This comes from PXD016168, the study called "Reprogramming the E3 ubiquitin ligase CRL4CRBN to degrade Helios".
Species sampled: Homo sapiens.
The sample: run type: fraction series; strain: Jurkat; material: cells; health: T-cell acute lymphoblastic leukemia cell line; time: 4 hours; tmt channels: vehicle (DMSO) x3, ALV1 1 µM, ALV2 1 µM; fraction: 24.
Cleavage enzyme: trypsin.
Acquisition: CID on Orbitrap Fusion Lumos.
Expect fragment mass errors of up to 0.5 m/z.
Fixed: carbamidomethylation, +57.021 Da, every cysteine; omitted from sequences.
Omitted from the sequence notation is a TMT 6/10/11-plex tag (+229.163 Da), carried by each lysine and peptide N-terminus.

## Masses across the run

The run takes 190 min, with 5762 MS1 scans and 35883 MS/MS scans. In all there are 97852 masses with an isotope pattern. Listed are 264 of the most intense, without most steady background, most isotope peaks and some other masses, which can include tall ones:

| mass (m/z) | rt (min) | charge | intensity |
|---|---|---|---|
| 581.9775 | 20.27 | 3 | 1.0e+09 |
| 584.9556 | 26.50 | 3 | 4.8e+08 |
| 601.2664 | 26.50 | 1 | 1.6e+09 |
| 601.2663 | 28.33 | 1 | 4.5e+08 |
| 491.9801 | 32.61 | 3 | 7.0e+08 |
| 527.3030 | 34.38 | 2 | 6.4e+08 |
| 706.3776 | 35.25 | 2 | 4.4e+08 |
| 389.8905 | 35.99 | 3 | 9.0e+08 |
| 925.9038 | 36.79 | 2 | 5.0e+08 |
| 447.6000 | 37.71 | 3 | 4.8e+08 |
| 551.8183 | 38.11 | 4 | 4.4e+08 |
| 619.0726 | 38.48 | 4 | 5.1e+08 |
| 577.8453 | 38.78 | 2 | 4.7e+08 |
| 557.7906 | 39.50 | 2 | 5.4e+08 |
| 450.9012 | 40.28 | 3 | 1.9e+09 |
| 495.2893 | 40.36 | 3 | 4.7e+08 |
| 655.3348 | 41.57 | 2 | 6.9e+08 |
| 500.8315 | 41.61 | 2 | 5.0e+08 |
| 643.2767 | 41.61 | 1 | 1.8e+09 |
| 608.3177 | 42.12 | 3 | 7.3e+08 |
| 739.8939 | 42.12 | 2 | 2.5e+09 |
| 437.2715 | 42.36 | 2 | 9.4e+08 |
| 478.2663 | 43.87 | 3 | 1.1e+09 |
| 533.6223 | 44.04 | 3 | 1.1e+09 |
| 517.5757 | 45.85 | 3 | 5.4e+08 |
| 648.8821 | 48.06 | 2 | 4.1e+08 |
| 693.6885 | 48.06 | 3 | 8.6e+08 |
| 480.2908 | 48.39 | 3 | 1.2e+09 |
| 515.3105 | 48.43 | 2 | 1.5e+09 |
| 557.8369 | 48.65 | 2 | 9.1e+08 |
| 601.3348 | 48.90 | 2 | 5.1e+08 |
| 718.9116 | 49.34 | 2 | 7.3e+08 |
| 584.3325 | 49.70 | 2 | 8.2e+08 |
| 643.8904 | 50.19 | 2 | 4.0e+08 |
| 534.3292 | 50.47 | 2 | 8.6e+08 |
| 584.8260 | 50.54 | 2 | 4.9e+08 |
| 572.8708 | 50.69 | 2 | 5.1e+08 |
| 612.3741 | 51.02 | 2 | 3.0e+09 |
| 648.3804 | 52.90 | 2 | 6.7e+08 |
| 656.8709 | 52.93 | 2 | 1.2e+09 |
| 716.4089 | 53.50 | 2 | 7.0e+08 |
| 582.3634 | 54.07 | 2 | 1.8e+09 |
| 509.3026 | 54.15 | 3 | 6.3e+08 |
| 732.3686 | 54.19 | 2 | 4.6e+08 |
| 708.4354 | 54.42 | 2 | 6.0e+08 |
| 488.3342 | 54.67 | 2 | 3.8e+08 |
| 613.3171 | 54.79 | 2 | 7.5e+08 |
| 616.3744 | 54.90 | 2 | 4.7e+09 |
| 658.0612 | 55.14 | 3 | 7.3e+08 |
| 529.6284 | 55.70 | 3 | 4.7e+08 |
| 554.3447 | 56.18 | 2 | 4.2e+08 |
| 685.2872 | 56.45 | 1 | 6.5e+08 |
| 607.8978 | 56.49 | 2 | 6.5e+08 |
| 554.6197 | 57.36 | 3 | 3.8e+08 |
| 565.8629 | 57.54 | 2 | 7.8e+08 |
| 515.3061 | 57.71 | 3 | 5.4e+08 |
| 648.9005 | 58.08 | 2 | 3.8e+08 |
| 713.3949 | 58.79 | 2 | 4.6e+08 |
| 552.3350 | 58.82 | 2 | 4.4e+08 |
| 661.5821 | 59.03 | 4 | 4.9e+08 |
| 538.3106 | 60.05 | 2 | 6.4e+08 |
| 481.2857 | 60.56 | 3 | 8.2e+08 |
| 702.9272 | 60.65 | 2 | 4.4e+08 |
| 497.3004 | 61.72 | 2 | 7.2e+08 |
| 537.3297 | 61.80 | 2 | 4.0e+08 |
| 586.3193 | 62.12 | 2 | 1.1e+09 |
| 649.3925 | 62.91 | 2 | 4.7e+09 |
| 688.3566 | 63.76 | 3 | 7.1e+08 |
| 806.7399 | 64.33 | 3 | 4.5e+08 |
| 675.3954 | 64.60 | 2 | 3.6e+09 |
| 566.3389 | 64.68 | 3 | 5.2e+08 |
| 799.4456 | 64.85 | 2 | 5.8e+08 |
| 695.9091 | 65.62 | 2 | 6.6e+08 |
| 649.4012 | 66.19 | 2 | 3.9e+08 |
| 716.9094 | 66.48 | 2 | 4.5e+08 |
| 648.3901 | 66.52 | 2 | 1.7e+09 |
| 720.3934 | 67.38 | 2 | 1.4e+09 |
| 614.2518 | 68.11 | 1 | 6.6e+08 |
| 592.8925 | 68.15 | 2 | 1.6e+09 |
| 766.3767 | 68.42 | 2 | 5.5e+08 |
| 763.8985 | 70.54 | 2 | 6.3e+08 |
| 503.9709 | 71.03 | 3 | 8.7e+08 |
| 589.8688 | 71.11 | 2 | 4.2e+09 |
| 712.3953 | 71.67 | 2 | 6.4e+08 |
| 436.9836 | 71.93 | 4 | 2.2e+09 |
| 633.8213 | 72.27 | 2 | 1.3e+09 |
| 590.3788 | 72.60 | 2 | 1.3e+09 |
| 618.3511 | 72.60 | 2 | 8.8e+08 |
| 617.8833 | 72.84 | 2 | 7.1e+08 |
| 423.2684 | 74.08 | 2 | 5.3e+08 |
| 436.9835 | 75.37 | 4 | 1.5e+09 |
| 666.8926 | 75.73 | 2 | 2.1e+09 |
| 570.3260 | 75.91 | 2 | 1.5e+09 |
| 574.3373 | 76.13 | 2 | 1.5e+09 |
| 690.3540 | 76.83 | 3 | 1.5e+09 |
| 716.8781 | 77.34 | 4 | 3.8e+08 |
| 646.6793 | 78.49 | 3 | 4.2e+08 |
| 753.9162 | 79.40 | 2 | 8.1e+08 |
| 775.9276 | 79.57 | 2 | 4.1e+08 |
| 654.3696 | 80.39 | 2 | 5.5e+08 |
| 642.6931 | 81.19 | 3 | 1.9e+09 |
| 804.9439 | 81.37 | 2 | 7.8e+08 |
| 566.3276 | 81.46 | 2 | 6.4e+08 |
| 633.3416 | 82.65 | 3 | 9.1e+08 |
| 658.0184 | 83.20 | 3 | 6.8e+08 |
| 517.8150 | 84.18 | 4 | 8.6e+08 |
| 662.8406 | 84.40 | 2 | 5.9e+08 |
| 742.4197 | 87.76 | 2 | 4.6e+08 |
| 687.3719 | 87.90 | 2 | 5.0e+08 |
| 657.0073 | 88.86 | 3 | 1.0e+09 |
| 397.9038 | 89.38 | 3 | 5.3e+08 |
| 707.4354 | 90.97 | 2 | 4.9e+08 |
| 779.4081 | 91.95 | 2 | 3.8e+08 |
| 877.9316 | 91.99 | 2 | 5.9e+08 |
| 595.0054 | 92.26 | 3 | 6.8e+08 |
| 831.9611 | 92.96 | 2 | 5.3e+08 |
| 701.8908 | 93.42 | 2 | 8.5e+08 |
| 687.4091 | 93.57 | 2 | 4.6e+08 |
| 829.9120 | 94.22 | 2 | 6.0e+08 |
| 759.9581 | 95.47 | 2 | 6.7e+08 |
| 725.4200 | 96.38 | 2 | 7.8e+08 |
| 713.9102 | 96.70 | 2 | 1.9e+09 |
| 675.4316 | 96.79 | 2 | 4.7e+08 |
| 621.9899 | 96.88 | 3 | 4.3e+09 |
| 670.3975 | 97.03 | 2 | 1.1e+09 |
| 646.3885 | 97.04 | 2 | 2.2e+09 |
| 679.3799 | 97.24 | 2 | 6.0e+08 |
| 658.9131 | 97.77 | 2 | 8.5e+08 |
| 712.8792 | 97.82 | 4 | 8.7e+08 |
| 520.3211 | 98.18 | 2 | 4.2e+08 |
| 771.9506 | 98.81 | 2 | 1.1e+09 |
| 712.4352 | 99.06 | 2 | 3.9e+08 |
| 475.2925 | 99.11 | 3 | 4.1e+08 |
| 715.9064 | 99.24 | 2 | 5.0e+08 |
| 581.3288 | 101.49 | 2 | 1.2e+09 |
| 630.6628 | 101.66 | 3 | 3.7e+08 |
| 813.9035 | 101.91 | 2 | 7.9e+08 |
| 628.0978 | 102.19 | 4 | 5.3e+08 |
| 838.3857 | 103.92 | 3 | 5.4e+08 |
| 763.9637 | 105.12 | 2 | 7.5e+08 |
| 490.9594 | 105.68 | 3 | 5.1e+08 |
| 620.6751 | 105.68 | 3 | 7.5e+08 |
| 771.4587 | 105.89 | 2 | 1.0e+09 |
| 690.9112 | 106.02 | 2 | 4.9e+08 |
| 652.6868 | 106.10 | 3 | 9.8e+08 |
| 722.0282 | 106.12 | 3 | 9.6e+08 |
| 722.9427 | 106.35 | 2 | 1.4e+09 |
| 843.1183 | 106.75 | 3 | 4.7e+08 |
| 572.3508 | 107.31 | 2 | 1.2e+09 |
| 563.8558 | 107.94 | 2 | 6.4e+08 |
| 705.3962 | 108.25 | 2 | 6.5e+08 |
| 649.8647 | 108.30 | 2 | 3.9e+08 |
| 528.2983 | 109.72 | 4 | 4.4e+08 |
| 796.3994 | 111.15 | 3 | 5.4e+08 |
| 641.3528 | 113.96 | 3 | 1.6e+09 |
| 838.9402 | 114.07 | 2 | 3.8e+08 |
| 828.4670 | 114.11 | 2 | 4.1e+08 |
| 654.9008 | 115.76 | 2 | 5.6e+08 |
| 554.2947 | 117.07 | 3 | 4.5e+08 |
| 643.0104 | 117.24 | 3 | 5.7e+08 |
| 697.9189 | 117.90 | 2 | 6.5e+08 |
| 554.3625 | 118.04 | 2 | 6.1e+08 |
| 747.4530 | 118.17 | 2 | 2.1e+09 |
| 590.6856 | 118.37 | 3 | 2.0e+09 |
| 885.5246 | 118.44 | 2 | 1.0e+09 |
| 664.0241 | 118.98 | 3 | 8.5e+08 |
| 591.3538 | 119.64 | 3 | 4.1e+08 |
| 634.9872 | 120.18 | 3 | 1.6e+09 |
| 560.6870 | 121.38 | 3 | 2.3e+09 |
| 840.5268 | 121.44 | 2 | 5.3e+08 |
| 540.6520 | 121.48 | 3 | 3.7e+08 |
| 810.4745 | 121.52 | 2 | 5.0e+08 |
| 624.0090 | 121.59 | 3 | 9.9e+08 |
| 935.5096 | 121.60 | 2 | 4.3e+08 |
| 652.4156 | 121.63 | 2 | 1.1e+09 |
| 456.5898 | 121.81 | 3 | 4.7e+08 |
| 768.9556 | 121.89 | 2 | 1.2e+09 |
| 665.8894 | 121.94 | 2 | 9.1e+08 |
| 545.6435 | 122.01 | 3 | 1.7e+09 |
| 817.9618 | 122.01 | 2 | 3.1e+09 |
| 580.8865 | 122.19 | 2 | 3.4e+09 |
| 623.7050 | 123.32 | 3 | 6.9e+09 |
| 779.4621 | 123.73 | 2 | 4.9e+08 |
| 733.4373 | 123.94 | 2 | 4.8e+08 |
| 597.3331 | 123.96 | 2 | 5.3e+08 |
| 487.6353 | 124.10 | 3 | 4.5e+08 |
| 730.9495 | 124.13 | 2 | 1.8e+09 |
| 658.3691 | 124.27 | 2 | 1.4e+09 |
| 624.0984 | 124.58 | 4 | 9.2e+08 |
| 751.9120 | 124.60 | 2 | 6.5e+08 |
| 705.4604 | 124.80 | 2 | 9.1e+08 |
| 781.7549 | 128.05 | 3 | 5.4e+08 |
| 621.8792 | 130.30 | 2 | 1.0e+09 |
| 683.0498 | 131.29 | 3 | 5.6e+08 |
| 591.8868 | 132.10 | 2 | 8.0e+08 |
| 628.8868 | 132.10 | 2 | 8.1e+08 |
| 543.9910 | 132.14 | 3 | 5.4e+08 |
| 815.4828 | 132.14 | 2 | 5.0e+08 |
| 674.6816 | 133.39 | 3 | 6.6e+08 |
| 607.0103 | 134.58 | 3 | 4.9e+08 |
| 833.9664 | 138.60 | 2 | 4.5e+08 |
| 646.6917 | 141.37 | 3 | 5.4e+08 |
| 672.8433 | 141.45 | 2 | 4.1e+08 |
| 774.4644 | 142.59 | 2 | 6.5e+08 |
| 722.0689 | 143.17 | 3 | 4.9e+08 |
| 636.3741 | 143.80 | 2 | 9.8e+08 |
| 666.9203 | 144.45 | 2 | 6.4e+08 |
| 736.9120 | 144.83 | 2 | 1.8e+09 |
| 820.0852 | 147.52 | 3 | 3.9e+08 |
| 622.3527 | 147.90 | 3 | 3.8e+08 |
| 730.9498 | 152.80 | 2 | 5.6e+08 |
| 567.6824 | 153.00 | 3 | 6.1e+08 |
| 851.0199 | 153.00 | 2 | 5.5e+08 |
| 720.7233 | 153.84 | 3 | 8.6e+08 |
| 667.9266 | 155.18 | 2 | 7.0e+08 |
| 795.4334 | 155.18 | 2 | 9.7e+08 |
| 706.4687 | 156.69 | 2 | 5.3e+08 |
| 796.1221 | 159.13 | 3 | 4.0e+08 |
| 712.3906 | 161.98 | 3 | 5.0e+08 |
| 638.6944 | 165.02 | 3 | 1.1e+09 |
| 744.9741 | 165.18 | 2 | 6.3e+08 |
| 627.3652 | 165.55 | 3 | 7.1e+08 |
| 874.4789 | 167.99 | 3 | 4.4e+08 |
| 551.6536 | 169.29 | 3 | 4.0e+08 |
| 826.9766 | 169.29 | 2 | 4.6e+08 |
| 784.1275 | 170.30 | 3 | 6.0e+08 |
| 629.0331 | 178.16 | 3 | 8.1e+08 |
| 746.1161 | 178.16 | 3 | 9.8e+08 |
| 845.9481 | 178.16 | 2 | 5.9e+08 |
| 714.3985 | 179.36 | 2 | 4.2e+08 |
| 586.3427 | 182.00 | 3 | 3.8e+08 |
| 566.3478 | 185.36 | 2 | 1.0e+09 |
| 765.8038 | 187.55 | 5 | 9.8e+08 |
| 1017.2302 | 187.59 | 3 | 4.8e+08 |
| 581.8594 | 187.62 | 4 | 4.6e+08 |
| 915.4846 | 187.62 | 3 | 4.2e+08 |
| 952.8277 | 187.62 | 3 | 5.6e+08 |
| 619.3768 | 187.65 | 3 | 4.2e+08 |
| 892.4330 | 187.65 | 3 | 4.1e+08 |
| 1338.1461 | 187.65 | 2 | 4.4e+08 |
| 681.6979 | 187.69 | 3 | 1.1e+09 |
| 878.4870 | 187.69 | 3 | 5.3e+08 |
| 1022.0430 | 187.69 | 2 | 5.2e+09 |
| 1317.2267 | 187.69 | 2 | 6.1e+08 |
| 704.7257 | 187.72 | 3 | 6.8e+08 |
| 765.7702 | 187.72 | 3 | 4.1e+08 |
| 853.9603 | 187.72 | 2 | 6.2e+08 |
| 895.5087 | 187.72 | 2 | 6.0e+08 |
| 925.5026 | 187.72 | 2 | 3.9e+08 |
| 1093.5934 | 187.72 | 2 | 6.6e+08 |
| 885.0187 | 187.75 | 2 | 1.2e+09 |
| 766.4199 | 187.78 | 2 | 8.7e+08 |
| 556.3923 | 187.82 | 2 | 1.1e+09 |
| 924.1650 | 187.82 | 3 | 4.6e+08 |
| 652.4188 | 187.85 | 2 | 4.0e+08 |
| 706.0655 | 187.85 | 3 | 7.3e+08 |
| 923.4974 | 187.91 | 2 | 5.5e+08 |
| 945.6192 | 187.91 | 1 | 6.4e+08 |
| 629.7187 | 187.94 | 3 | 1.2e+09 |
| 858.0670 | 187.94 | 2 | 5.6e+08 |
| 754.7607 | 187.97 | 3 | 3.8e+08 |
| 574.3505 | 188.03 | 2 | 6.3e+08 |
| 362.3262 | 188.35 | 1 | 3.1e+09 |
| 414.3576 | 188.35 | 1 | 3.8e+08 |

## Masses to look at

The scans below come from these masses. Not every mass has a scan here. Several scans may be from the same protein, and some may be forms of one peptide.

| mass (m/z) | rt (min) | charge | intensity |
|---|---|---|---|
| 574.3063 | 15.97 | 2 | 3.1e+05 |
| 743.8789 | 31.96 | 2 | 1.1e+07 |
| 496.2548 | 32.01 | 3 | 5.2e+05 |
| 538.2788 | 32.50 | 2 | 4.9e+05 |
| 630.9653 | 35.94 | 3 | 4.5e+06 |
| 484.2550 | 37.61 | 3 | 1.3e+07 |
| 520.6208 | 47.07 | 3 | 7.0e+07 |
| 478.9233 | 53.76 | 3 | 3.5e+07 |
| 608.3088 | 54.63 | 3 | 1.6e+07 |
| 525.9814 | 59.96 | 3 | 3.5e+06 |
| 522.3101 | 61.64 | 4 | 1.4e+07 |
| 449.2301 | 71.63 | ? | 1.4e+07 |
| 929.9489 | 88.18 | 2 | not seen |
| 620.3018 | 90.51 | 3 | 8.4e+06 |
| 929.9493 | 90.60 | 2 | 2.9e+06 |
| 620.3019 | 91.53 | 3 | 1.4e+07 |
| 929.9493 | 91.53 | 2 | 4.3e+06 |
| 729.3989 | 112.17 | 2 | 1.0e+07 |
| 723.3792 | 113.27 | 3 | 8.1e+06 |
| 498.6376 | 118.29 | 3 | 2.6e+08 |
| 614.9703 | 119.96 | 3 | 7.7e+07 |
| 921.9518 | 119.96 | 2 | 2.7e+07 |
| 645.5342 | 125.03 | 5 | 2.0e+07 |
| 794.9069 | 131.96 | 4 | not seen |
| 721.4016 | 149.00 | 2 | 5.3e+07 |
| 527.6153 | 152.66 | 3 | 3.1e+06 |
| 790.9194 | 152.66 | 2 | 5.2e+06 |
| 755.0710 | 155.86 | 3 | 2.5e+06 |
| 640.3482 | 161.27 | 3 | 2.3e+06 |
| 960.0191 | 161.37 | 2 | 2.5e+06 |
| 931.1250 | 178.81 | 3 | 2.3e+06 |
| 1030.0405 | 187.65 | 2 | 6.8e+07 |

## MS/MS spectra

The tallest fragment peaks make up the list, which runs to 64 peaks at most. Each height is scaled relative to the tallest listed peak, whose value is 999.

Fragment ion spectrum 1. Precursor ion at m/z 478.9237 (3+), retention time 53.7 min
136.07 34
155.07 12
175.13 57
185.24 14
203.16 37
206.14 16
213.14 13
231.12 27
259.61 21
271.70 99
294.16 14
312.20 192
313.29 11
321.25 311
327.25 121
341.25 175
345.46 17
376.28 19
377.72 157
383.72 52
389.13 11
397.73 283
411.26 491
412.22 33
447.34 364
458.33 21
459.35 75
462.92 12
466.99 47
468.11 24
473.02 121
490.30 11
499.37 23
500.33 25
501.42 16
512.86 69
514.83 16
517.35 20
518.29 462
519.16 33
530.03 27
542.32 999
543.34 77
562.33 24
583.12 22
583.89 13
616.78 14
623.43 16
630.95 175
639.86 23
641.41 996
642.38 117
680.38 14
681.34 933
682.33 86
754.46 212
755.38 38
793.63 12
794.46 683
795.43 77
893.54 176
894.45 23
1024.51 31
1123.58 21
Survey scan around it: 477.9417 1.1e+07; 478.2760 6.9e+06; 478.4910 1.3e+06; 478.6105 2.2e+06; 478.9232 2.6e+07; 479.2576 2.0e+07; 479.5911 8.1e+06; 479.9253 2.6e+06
Putative peptide: GCAYIVMVHR - very high, 99%
Peaks accounted for:
136.07	imm Y
175.13	y1
271.70	y4^2+
312.20	y2
321.25	y5^2+
341.25	b4^2+
377.72	y6^2+
397.73	b5^2+
411.26	y3
412.22	y3 13C
447.34	b6^2+ or b2
459.35	y7^2+
473.02	p-H2O^3+
500.33	b3-H2O
512.86	b7^2+
518.29	b3
519.16	b3 13C
542.32	y4
543.34	y4 13C
562.33	b8^2+
630.95	b9^2+
641.41	y5
642.38	y5 13C
681.34	b4
682.33	b4 13C
754.46	y6
755.38	y6 13C
794.46	b5
795.43	b5 13C
893.54	b6
894.45	b6 13C
1024.51	b7
1123.58	b8

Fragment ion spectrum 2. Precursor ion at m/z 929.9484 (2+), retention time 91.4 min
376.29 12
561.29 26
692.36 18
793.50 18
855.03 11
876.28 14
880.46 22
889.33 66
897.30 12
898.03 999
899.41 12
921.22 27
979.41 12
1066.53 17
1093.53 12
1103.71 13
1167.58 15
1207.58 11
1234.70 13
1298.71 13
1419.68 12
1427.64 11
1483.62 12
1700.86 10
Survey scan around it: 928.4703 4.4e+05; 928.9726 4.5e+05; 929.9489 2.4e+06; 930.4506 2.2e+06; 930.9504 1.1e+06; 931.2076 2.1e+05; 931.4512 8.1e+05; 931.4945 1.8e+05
Putative peptide: AMEMTWNNM[Oxidation]EK - high, 90%
Peaks accounted for:
376.29	y1
561.29	b3
692.36	b4
880.46	y5
921.22	p-H2O^2+
1093.53	b7
1207.58	b8
1483.62	b10

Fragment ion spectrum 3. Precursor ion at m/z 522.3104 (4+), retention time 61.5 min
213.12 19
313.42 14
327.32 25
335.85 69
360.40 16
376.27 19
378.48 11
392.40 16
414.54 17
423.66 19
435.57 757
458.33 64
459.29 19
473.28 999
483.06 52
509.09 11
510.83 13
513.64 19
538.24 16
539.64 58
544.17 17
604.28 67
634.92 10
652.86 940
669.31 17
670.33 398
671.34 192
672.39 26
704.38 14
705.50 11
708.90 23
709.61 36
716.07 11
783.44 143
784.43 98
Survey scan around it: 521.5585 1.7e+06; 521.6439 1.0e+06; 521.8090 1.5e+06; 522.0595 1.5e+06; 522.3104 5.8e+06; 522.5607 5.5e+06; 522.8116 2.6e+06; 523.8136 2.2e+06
Putative peptide: NNPDIPELHRPVVK - very high, 99%
Peaks accounted for:
435.57	y9^3+
483.06	y6^2+
539.64	y7^2+
604.28	y8^2+
652.86	y9^2+
670.33	b4
671.34	b4 13C
783.44	b5

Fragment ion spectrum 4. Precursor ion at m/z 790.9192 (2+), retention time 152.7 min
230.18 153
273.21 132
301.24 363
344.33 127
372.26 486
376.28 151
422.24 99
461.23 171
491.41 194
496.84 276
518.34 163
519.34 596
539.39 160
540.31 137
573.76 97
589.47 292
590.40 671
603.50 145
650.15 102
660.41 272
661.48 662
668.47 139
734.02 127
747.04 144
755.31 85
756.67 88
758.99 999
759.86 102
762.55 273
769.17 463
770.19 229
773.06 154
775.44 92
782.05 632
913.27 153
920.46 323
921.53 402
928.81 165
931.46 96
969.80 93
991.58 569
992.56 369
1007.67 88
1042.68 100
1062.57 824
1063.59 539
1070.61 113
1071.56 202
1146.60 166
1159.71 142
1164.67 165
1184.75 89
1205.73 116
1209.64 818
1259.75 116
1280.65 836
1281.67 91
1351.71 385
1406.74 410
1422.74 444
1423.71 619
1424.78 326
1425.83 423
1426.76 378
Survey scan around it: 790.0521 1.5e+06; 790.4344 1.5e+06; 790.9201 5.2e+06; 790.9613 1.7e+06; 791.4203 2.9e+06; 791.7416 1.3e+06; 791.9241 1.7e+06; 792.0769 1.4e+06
Putative peptide: AAFAAEMAATIER - very high, 99%
Peaks accounted for:
273.21	a1
301.24	b1
344.33	a2
372.26	b2
491.41	a3
518.34	y4
519.34	b3
589.47	y5
590.40	b4
660.41	y6
661.48	b5
782.05	p-H2O^2+
920.46	y8
921.53	b7
991.58	y9
1062.57	y10
1146.60	b10-H2O
1164.67	b10
1209.64	y11
1259.75	b11-H2O
1280.65	y12
1281.67	y12 13C
1406.74	b12

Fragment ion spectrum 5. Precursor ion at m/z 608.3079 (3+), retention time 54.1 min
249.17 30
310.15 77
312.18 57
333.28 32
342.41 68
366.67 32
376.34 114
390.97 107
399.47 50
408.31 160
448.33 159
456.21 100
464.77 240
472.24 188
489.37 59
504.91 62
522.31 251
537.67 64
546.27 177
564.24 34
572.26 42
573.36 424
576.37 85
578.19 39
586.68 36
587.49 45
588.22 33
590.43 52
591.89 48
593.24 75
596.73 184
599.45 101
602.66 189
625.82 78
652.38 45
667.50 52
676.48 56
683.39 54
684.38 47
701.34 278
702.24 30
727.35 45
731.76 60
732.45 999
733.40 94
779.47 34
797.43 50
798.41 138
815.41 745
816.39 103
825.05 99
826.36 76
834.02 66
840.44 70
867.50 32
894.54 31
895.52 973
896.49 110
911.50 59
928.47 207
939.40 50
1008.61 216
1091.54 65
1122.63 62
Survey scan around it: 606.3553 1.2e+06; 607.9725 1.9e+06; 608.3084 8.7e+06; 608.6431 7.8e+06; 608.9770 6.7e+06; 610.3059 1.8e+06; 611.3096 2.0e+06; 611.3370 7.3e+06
Putative peptide: EYPLYINQTCHR - very high, 99%
Peaks accounted for:
312.18	y2
408.31	y6^2+
448.33	b5^2+
456.21	y7-NH3^2+ or y7-H2O^2+
464.77	y7^2+
472.24	y3
504.91	b6^2+
522.31	b2
546.27	y8^2+
573.36	y4
676.48	b9^2+
683.39	y5-H2O
701.34	y5
702.24	y5 13C
732.45	b4
733.40	b4 13C
797.43	y6-H2O
798.41	y6-NH3
815.41	y6
816.39	y6 13C
825.05	b11^2+
867.50	a5
895.52	b5
896.49	b5 13C
911.50	y7-NH3
928.47	y7
1008.61	b6
1091.54	y8
1122.63	b7

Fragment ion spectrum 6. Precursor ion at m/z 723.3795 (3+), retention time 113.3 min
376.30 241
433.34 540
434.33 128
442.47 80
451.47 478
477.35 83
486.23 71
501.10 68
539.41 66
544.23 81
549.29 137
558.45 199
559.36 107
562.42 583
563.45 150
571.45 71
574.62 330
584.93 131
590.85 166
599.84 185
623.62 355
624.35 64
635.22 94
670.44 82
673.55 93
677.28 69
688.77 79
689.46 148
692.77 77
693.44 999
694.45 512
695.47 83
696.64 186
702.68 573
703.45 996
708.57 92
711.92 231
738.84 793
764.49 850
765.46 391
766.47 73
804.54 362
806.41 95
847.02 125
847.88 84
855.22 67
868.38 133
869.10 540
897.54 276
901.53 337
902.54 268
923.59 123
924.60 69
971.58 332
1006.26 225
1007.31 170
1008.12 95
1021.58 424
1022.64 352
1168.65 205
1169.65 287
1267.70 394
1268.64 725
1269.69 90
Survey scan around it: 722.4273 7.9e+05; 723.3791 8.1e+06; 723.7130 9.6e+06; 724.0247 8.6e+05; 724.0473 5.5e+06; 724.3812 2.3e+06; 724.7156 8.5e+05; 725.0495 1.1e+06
Putative peptide: SQLYQGDFVHAMEGK - very high, 99%
Peaks accounted for:
376.30	y1
433.34	y2
434.33	y2 13C
451.47	y6^2+
501.10	y7^2+
558.45	b3
562.42	y3
563.45	y3 13C
574.62	y8^2+
584.93	b8^2+
693.44	y4
694.45	y4 13C
702.68	b10^2+
738.84	b11^2+
764.49	y5
765.46	y5 13C
868.38	b13^2+
901.53	y6
1021.58	b7
1022.64	b7 13C
1168.65	b8
1267.70	b9

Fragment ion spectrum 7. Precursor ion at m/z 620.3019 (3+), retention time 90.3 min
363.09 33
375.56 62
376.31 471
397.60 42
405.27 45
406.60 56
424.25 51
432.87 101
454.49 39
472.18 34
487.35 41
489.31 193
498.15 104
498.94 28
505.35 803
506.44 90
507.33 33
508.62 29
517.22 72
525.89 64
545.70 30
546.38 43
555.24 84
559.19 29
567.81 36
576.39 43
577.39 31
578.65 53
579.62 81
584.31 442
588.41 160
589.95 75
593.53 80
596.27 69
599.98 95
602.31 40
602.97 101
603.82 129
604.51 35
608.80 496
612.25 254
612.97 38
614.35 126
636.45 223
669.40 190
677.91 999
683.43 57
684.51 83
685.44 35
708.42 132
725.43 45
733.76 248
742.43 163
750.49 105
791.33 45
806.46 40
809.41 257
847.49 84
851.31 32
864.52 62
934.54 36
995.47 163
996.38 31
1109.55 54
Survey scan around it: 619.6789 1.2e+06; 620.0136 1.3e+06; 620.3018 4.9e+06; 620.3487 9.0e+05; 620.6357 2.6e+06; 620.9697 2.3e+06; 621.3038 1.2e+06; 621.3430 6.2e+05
Putative peptide: AM[Oxidation]EMTWNNMEK - high, 95%; or AMEM[Oxidation]TWNNMEK - very low, 5%
The peaks do not settle the modification site.
Peaks accounted for (top candidate):
376.31	y1
405.27	b5^2+
432.87	y5^2+
487.35	y2-H2O
489.31	b6-H2O^2+
498.15	b6^2+
505.35	y2
506.44	y2 13C
525.89	y6^2+
555.24	b7^2+
576.39	y7^2+
612.25	b8^2+
614.35	p-H2O^3+
636.45	y3
677.91	b9^2+
708.42	b4
742.43	b10^2+
750.49	y4
809.41	b5
847.49	y5-NH3
864.52	y5
995.47	b6
996.38	b6 13C
1109.55	b7

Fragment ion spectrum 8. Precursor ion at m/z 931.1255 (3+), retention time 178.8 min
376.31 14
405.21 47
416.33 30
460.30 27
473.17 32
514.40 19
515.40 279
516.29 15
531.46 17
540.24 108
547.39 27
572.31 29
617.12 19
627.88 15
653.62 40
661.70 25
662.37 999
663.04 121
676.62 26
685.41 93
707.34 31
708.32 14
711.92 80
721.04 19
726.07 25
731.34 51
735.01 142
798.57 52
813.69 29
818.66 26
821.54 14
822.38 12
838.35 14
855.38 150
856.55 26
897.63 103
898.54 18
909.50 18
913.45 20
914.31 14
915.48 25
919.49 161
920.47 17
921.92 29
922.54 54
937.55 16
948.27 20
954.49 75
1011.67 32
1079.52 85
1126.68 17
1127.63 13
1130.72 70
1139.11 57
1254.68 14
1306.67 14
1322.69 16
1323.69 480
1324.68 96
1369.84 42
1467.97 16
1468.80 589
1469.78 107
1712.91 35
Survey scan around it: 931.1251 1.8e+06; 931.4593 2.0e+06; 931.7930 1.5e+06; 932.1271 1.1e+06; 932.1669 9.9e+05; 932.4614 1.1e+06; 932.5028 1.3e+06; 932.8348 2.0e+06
Putative peptide: SVVPWVNDQDVPFCPDCGNK - very high, 99%
Peaks accounted for:
376.31	y1
416.33	b2
460.30	y6^2+
515.40	b3
516.29	b3 13C
540.24	y7^2+
547.39	y3
662.37	y9^2+
676.62	b10-H2O^2+
685.41	b10^2+
707.34	y4
708.32	y4 13C
711.92	y10^2+
726.07	b11-H2O^2+
735.01	b11^2+
798.57	b5
897.63	b6
898.54	b6 13C
919.49	y6
920.47	y6 13C
1011.67	b7
1079.52	y7
1126.68	b8
1127.63	b8 13C
1139.11	y17^2+
1254.68	b9
1323.69	y9
1324.68	y9 13C
1369.84	b10
1468.80	b11
1469.78	b11 13C
1712.91	b13

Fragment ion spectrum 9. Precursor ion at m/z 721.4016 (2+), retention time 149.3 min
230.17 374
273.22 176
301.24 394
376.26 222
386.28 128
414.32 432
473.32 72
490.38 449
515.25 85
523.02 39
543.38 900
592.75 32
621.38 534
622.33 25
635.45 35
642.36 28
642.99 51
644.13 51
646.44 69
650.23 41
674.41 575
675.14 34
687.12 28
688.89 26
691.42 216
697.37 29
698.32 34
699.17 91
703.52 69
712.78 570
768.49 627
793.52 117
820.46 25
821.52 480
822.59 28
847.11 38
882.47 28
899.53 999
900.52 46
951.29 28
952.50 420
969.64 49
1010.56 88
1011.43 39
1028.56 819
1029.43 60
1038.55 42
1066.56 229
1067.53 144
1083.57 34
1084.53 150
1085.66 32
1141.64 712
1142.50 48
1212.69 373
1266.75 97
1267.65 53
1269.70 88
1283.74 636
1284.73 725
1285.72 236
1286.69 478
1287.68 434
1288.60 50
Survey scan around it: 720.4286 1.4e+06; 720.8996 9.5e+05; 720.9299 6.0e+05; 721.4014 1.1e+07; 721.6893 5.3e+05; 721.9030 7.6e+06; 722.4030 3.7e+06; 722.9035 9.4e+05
Putative peptide: AIEMFMNK - very high, 99%
Peaks accounted for:
273.22	a1
301.24	b1
376.26	y1
386.28	a2
414.32	b2
473.32	y2-NH3
490.38	y2
515.25	a3 or y6^2+
543.38	b3
621.38	y3
622.33	y3 13C
646.44	a4
674.41	b4
712.78	p-H2O^2+
768.49	y4
793.52	a5
821.52	b5
822.59	b5 13C
882.47	y5-NH3
899.53	y5
900.52	y5 13C
952.50	b6
1010.56	y6-H2O
1028.56	y6
1029.43	y6 13C
1038.55	a7
1066.56	b7
1067.53	b7 13C
1141.64	y7
1142.50	y7 13C

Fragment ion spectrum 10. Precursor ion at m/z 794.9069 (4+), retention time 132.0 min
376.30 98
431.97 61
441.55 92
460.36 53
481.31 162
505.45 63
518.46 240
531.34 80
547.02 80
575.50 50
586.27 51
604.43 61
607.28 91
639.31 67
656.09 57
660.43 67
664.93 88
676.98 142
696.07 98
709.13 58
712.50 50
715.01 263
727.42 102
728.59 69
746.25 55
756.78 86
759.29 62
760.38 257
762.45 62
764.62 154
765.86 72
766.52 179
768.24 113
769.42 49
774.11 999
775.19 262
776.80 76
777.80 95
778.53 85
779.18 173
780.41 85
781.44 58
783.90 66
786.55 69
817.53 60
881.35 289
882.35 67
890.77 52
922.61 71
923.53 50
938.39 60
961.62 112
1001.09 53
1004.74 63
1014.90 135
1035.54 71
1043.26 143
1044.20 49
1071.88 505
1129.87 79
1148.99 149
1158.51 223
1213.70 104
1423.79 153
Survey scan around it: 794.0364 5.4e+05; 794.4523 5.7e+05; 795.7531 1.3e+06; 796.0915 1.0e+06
Putative peptide: GPFPPHGPFVRPGGMPGLGGPGPGPGGPEDR - very high, 99%
Peaks accounted for:
431.97	b6^2+
441.55	y9^2+
460.36	b7^2+
518.46	y11^2+
531.34	b3
547.02	y12^2+
575.50	y13^2+
660.43	y15^2+
676.98	b18^3+
696.07	b19^3+
727.42	y7
774.11	y17^2+
881.35	y9
882.35	y9 13C
938.39	y10
1014.90	b18^2+
1035.54	y11
1043.26	b19^2+
1071.88	b20^2+
1129.87	y24^2+
1148.99	b22^2+ or y25-H2O^2+
1158.51	y25^2+

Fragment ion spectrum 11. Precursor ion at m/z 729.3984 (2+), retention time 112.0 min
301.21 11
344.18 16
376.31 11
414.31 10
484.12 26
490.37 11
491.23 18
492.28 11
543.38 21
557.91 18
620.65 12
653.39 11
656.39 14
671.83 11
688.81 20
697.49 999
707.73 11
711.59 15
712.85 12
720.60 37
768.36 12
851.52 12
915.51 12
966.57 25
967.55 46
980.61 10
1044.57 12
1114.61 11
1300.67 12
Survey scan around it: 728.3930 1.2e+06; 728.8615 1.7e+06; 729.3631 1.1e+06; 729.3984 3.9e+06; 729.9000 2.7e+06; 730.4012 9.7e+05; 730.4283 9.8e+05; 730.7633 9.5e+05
Compared with scan 9, the neutral mass is about 15.99 Da heavier. Recurring here: that scan's b3, y1 and y2.
Putative peptide: AIEM[Oxidation]FMNK - moderate, 70%; or AIEMFM[Oxidation]NK - very low, 20%
The peaks do not settle the modification site.
Peaks accounted for (top candidate):
376.31	y1
490.37	y2
543.38	b3
720.60	p-H2O^2+

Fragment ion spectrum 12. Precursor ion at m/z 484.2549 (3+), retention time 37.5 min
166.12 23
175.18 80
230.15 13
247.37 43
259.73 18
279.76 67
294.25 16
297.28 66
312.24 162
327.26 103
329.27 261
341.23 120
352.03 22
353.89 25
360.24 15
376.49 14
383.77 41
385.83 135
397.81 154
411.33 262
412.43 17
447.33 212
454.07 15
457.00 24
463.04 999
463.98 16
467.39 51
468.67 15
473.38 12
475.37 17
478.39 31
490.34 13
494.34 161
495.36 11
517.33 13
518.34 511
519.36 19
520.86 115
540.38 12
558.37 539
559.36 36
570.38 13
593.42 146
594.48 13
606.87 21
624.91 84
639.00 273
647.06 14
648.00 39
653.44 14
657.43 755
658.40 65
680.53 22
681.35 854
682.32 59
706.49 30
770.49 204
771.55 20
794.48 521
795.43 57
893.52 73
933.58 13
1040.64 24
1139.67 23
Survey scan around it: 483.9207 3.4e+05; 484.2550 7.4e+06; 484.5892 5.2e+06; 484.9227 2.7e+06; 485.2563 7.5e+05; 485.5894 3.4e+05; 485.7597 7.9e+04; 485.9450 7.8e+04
Against scan 1, this peptide measures about 15.99 Da heavier. Recurring here: that scan's b4, b4^2+, b5, b5^2+, b6, y1, y2 and y3. Shifted by that mass, divided by the ion's charge: scan 1's b7 to 1040.64, b7^2+ to 520.86, b8 to 1139.67, b9^2+ to 639.00, y4 to 558.37.
Putative peptide: GCAYIVM[Oxidation]VHR - very high, 99%
Peaks accounted for:
175.18	y1
279.76	y4^2+
312.24	y2
329.27	y5^2+
341.23	b4^2+
385.83	y6^2+
397.81	b5^2+
411.33	y3
412.43	y3 13C
447.33	b2
467.39	y7^2+
478.39	p-H2O^3+
518.34	b3
519.36	b3 13C
520.86	b7^2+
558.37	y4
559.36	y4 13C
639.00	b9^2+
657.43	y5
658.40	y5 13C
681.35	b4
682.32	b4 13C
770.49	y6
771.55	y6 13C
794.48	b5
795.43	b5 13C
893.52	b6
933.58	y7
1040.64	b7
1139.67	b8

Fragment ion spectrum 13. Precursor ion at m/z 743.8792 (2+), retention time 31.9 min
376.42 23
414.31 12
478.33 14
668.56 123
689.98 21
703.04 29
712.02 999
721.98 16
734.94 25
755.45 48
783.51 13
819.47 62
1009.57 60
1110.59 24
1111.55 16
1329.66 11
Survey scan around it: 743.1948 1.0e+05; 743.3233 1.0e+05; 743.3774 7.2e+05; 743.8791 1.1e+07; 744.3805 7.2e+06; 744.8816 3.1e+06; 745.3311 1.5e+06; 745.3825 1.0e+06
Putative peptide: M[Oxidation]TPEDYEK - very high, 99%
Peaks accounted for:
376.42	y1
478.33	b2
668.56	y3
734.94	p-H2O^2+
783.51	y4
819.47	b5
1009.57	y6
1110.59	y7
1111.55	b7

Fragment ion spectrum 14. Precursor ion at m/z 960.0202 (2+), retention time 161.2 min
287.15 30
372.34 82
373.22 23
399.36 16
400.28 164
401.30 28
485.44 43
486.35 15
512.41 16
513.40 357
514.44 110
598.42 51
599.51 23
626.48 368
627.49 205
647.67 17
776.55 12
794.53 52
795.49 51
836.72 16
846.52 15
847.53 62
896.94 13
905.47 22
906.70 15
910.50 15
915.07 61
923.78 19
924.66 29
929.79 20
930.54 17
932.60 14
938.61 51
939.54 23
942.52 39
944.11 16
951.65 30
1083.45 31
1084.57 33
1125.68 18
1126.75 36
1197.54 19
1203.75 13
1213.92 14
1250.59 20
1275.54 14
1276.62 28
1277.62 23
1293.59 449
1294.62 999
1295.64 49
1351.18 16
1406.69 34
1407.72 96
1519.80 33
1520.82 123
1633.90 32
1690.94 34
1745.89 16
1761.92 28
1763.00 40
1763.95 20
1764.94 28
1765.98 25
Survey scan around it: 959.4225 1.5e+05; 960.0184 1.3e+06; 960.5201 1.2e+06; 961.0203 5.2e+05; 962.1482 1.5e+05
Putative peptide: GILIPLCESGTCTLR - very high, 99%
Peaks accounted for:
287.15	b1
372.34	a2
400.28	b2
401.30	b2 13C
485.44	a3
513.40	b3
514.44	b3 13C
598.42	a4
626.48	b4
794.53	y7
905.47	y8-H2O
1083.45	y9
1125.68	b8
1276.62	y11-NH3
1277.62	y11-NH3 13C
1293.59	y11
1406.69	y12
1519.80	y13

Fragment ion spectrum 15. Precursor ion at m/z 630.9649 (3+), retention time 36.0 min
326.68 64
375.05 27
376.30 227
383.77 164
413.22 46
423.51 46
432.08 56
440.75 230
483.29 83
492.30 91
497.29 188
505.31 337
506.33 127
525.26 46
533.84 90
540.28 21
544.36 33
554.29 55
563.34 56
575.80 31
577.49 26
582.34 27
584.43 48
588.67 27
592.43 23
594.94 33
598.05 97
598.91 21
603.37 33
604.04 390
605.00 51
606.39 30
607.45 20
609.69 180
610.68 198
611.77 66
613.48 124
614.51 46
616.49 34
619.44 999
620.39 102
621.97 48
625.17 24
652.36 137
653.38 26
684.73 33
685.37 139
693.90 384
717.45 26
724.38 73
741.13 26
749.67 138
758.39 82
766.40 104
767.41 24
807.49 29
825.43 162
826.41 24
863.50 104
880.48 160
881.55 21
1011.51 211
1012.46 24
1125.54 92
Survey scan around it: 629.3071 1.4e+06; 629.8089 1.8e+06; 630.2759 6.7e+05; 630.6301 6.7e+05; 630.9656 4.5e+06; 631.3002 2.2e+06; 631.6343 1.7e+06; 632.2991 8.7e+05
Compared with scan 7, the neutral mass is about 31.99 Da heavier. Recurring here: scan 7's y1 and y2. Shifted by that mass, divided by the ion's charge: scan 7's b9^2+ to 693.90, b10^2+ to 758.39.
Putative peptide: AMEM[Dioxidation]TWNNM[Oxidation]EK - low, 60%; or AM[Dioxidation]EMTWNNM[Oxidation]EK - very low, 30%
The peaks do not settle the modification site.
Peaks accounted for (top candidate):
326.68	y3^2+
376.30	y1
383.77	y4^2+
413.22	b5^2+
440.75	y5^2+
497.29	b6-H2O^2+
505.31	y2
533.84	y6^2+
554.29	b7-H2O^2+
563.34	b7^2+
584.43	y7^2+
652.36	y3
653.38	y3 13C
693.90	b9^2+
724.38	b4
758.39	b10^2+
766.40	y4
767.41	y4 13C
825.43	b5
826.41	b5 13C
880.48	y5
881.55	y5 13C
1011.51	b6
1012.46	b6 13C
1125.54	b7

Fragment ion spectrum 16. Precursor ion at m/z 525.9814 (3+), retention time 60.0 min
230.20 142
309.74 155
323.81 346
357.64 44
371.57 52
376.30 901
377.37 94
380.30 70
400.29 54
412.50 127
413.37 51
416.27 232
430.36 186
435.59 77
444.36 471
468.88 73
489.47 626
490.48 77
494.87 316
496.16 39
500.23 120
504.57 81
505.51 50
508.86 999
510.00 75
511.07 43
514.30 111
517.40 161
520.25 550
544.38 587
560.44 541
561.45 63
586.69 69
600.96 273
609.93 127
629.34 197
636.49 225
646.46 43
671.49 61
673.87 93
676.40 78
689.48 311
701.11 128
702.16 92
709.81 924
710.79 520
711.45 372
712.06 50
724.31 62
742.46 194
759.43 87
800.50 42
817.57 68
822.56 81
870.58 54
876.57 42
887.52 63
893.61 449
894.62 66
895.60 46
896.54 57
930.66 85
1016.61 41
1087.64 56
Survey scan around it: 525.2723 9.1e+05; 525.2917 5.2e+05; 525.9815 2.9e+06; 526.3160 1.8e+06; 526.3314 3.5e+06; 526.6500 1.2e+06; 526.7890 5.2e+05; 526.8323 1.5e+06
Putative peptide: RMEIQEAIK - very high, 99%
Peaks accounted for:
323.81	b3^2+
376.30	y1
377.37	y1 13C
380.30	b4^2+
400.29	y5-H2O^2+
444.36	b5^2+
489.47	y2
490.48	y2 13C
508.86	b6^2+
517.40	b2
520.25	p-H2O^3+
544.38	b7^2+
560.44	y3
561.45	y3 13C
600.96	b8^2+
629.34	b3-NH3
646.46	b3
671.49	y4-H2O
689.48	y4
742.46	b4-NH3
759.43	b4
800.50	y5-NH3
817.57	y5
887.52	b5
930.66	y6
1016.61	b6
1087.64	b7

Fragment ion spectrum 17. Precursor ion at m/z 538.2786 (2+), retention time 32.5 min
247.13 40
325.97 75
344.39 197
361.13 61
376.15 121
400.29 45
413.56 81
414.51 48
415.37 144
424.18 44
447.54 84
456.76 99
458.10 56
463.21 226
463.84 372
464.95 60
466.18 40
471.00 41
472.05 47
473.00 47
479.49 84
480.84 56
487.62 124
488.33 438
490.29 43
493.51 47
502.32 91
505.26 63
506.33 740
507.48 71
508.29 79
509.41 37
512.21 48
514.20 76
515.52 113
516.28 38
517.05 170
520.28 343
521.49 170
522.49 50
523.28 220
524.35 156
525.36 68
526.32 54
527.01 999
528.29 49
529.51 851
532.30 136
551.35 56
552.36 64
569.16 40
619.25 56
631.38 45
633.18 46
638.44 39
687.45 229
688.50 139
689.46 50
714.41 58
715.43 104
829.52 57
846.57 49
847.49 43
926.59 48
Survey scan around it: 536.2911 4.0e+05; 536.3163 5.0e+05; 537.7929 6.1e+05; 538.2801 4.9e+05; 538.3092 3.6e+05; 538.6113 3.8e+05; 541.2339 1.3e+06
Putative peptide: no peptide assigned

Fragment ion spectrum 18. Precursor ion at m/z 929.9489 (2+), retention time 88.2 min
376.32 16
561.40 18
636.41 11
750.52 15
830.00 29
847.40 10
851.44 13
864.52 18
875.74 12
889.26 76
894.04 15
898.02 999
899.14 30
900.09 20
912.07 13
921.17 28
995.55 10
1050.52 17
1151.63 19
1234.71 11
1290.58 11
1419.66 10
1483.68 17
Same neutral mass as scan 7, in a different charge state, but 2 min earlier. A modification may sit on another residue here, which would move the fragments between the two sites. The peaks in common include that scan's b6, y1, y3 and y4.
Putative peptide: AMEM[Oxidation]TWNNMEK - moderate, 80%; or AM[Oxidation]EMTWNNMEK - very low, 10%
The peaks do not settle the modification site.
Peaks accounted for (top candidate):
376.32	y1
636.41	y3
750.52	y4
921.17	p-H2O^2+
995.55	b6
1483.68	b10

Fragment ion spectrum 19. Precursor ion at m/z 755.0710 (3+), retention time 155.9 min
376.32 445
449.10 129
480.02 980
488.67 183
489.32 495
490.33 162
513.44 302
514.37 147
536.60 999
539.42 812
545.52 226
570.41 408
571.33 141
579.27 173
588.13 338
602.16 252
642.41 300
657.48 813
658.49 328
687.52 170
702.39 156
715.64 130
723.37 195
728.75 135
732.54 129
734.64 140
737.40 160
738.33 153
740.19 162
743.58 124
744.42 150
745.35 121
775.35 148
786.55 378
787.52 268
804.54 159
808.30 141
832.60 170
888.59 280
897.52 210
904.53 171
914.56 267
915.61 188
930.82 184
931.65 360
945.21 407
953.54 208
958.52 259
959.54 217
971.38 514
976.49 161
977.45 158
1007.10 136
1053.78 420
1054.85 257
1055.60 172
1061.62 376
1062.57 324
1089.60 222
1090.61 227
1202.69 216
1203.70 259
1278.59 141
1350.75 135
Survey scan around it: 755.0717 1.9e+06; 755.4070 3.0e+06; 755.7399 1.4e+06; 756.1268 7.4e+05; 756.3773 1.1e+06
Putative peptide: CVPASMTLLFQESGHK - very high, 99%
Peaks accounted for:
376.32	y1
489.32	b2
490.33	b2 13C
513.44	y2
536.60	y12^3+ or b8-H2O^2+
545.52	b8^2+
570.41	y3
571.33	y3 13C
588.13	y8^2+
602.16	b9^2+
657.48	y4
658.49	y4 13C
744.42	b5
786.55	y5
897.52	y6-NH3
914.56	y6
915.61	y6 13C
958.52	b7-H2O
976.49	b7
1061.62	y7
1089.60	b8
1202.69	b9

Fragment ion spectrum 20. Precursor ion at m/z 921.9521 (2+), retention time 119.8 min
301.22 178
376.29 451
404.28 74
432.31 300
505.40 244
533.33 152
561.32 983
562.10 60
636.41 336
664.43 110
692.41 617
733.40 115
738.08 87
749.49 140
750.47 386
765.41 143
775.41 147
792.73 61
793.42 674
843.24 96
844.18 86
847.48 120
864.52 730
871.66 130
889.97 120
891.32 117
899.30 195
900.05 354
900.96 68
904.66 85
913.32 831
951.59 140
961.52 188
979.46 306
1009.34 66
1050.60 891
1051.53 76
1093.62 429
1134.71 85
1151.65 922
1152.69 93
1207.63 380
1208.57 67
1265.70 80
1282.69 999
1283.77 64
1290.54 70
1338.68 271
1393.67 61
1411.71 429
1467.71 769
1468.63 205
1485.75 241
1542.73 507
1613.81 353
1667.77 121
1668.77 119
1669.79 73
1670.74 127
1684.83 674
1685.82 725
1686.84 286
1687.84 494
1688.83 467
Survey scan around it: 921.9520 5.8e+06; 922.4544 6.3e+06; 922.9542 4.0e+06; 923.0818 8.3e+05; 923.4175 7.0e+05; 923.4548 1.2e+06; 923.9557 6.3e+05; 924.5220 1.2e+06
Against scan 2, the neutral mass is about 15.99 Da lighter. Shared peaks include scan 2's b3, b4, b7, b8 and y1. Moved by the same mass: that scan's b10 to 1467.71, y5 to 864.52.
Putative peptide: AMEMTWNNMEK - very high, 99%
Peaks accounted for:
301.22	b1
376.29	y1
404.28	a2
432.31	b2
505.40	y2
533.33	a3
561.32	b3
636.41	y3
664.43	a4
692.41	b4
733.40	y4-NH3
750.47	y4
765.41	a5
775.41	b5-H2O
793.42	b5
847.48	y5-NH3
864.52	y5
913.32	p-H2O^2+
961.52	b6-H2O
979.46	b6
1050.60	y6
1051.53	y6 13C
1093.62	b7
1151.65	y7
1152.69	y7 13C
1207.63	b8
1208.57	b8 13C
1265.70	y8-NH3
1282.69	y8
1283.77	y8 13C
1338.68	b9
1393.67	y9-H2O
1411.71	y9
1467.71	b10
1468.63	b10 13C
1542.73	y10

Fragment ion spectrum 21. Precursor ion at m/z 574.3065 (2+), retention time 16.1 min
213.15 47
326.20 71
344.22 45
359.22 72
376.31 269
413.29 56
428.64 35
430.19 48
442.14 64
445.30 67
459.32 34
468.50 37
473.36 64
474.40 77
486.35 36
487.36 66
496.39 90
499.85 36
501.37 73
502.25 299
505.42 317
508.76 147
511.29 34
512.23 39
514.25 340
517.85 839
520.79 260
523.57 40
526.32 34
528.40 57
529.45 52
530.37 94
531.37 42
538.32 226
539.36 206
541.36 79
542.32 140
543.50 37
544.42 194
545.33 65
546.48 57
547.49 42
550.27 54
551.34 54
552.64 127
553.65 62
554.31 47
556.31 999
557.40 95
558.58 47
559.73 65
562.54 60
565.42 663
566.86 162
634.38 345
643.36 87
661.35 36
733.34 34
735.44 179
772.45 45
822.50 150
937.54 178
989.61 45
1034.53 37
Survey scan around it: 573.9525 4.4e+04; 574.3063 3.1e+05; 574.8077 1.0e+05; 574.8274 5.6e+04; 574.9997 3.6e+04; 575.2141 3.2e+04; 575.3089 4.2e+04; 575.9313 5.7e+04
Putative peptide: no confident match

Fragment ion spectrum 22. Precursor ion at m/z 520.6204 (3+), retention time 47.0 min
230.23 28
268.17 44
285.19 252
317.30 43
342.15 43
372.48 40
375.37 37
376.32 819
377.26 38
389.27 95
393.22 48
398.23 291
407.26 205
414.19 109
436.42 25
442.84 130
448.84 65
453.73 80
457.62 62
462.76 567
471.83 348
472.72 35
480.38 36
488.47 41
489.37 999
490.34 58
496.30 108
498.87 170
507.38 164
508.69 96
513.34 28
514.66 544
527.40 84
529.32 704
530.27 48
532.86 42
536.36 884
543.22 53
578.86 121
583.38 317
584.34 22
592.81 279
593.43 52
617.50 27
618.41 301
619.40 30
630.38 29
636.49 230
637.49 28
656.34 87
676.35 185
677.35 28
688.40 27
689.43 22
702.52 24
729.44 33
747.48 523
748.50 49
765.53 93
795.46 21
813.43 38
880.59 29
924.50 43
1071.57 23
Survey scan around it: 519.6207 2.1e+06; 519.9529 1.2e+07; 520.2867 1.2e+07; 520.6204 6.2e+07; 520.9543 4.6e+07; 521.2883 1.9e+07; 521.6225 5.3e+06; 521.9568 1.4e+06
Putative peptide: EHSPDEFIK - very high, 98%
Peaks accounted for:
376.32	y1
377.26	y1 13C
389.27	b5-H2O^2+
398.23	b5^2+
462.76	b6^2+
489.37	y2
490.34	y2 13C
496.30	b2
514.66	p-H2O^3+
527.40	b7-H2O^2+
532.86	y7^2+
536.36	b7^2+
583.38	b3
584.34	b3 13C
592.81	b8^2+
618.41	y3-H2O
636.49	y3
637.49	y3 13C
765.53	y4
795.46	b5
880.59	y5
924.50	b6
1071.57	b7

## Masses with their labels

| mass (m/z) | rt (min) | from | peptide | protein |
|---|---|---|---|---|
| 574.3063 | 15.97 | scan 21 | unknown | - |
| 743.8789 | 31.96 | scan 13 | M[Oxidation]TPEDYEK | NMRAL1 |
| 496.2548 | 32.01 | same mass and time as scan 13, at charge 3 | M[Oxidation]TPEDYEK | NMRAL1 |
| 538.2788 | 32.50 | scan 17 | unknown | - |
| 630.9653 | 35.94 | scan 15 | AMEM[Dioxidation]TWNNM[Oxidation]EK (site uncertain) | UBTF |
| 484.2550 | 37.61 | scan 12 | GCAYIVM[Oxidation]VHR | SCAF4 |
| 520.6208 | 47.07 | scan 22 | EHSPDEFIK | NMI |
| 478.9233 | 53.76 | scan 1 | GCAYIVMVHR | SCAF4 |
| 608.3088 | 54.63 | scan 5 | EYPLYINQTCHR | NMI |
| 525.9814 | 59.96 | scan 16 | RMEIQEAIK | SMARCD2 |
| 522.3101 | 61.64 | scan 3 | NNPDIPELHRPVVK | DDX31 |
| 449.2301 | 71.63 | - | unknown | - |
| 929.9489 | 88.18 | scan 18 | AMEM[Oxidation]TWNNMEK (site uncertain) | UBTF |
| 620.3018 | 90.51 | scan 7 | AM[Oxidation]EMTWNNMEK (site uncertain) | UBTF |
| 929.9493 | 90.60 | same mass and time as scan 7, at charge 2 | AM[Oxidation]EMTWNNMEK (site uncertain) | UBTF |
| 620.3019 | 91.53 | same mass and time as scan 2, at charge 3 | AMEMTWNNM[Oxidation]EK | UBTF |
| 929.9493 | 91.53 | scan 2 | AMEMTWNNM[Oxidation]EK | UBTF |
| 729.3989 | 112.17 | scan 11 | AIEM[Oxidation]FMNK (site uncertain) | BYSL |
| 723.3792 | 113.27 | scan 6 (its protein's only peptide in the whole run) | SQLYQGDFVHAMEGK | KDM2B (rests on one peptide) |
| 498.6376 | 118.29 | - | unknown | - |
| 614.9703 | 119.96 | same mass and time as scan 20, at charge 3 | AMEMTWNNMEK | UBTF |
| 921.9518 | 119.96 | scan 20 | AMEMTWNNMEK | UBTF |
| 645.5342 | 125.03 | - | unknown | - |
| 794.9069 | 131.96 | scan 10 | GPFPPHGPFVRPGGMPGLGGPGPGPGGPEDR | SCAF4 |
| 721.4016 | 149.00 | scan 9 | AIEMFMNK | BYSL |
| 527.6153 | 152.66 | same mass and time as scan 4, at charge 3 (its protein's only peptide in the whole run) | AAFAAEMAATIER | TRERF1 (rests on one peptide) |
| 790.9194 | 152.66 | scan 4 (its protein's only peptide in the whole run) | AAFAAEMAATIER | TRERF1 (rests on one peptide) |
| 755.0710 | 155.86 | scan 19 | CVPASMTLLFQESGHK | EIF2D |
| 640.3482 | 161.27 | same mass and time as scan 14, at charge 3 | GILIPLCESGTCTLR | BYSL |
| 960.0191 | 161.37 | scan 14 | GILIPLCESGTCTLR | BYSL |
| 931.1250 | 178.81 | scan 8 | SVVPWVNDQDVPFCPDCGNK | RBSN |
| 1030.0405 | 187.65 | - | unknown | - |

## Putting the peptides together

- Scans 1, 10 and 12: 2 peptides of SR-related and CTD-associated factor 4 (SCAF4, O95104). These scans cover residues 544-553 and 907-937 of its 1147 residues.
- Scans 5 and 22: 2 peptides of N-myc-interactor (NMI, Q13287). These scans cover residues 14-22 and 221-232 of its 307 residues.
- Scans 9, 11 and 14: 2 peptides of Bystin (BYSL, Q13895). These scans cover residues 132-139 and 289-303 of its 437 residues.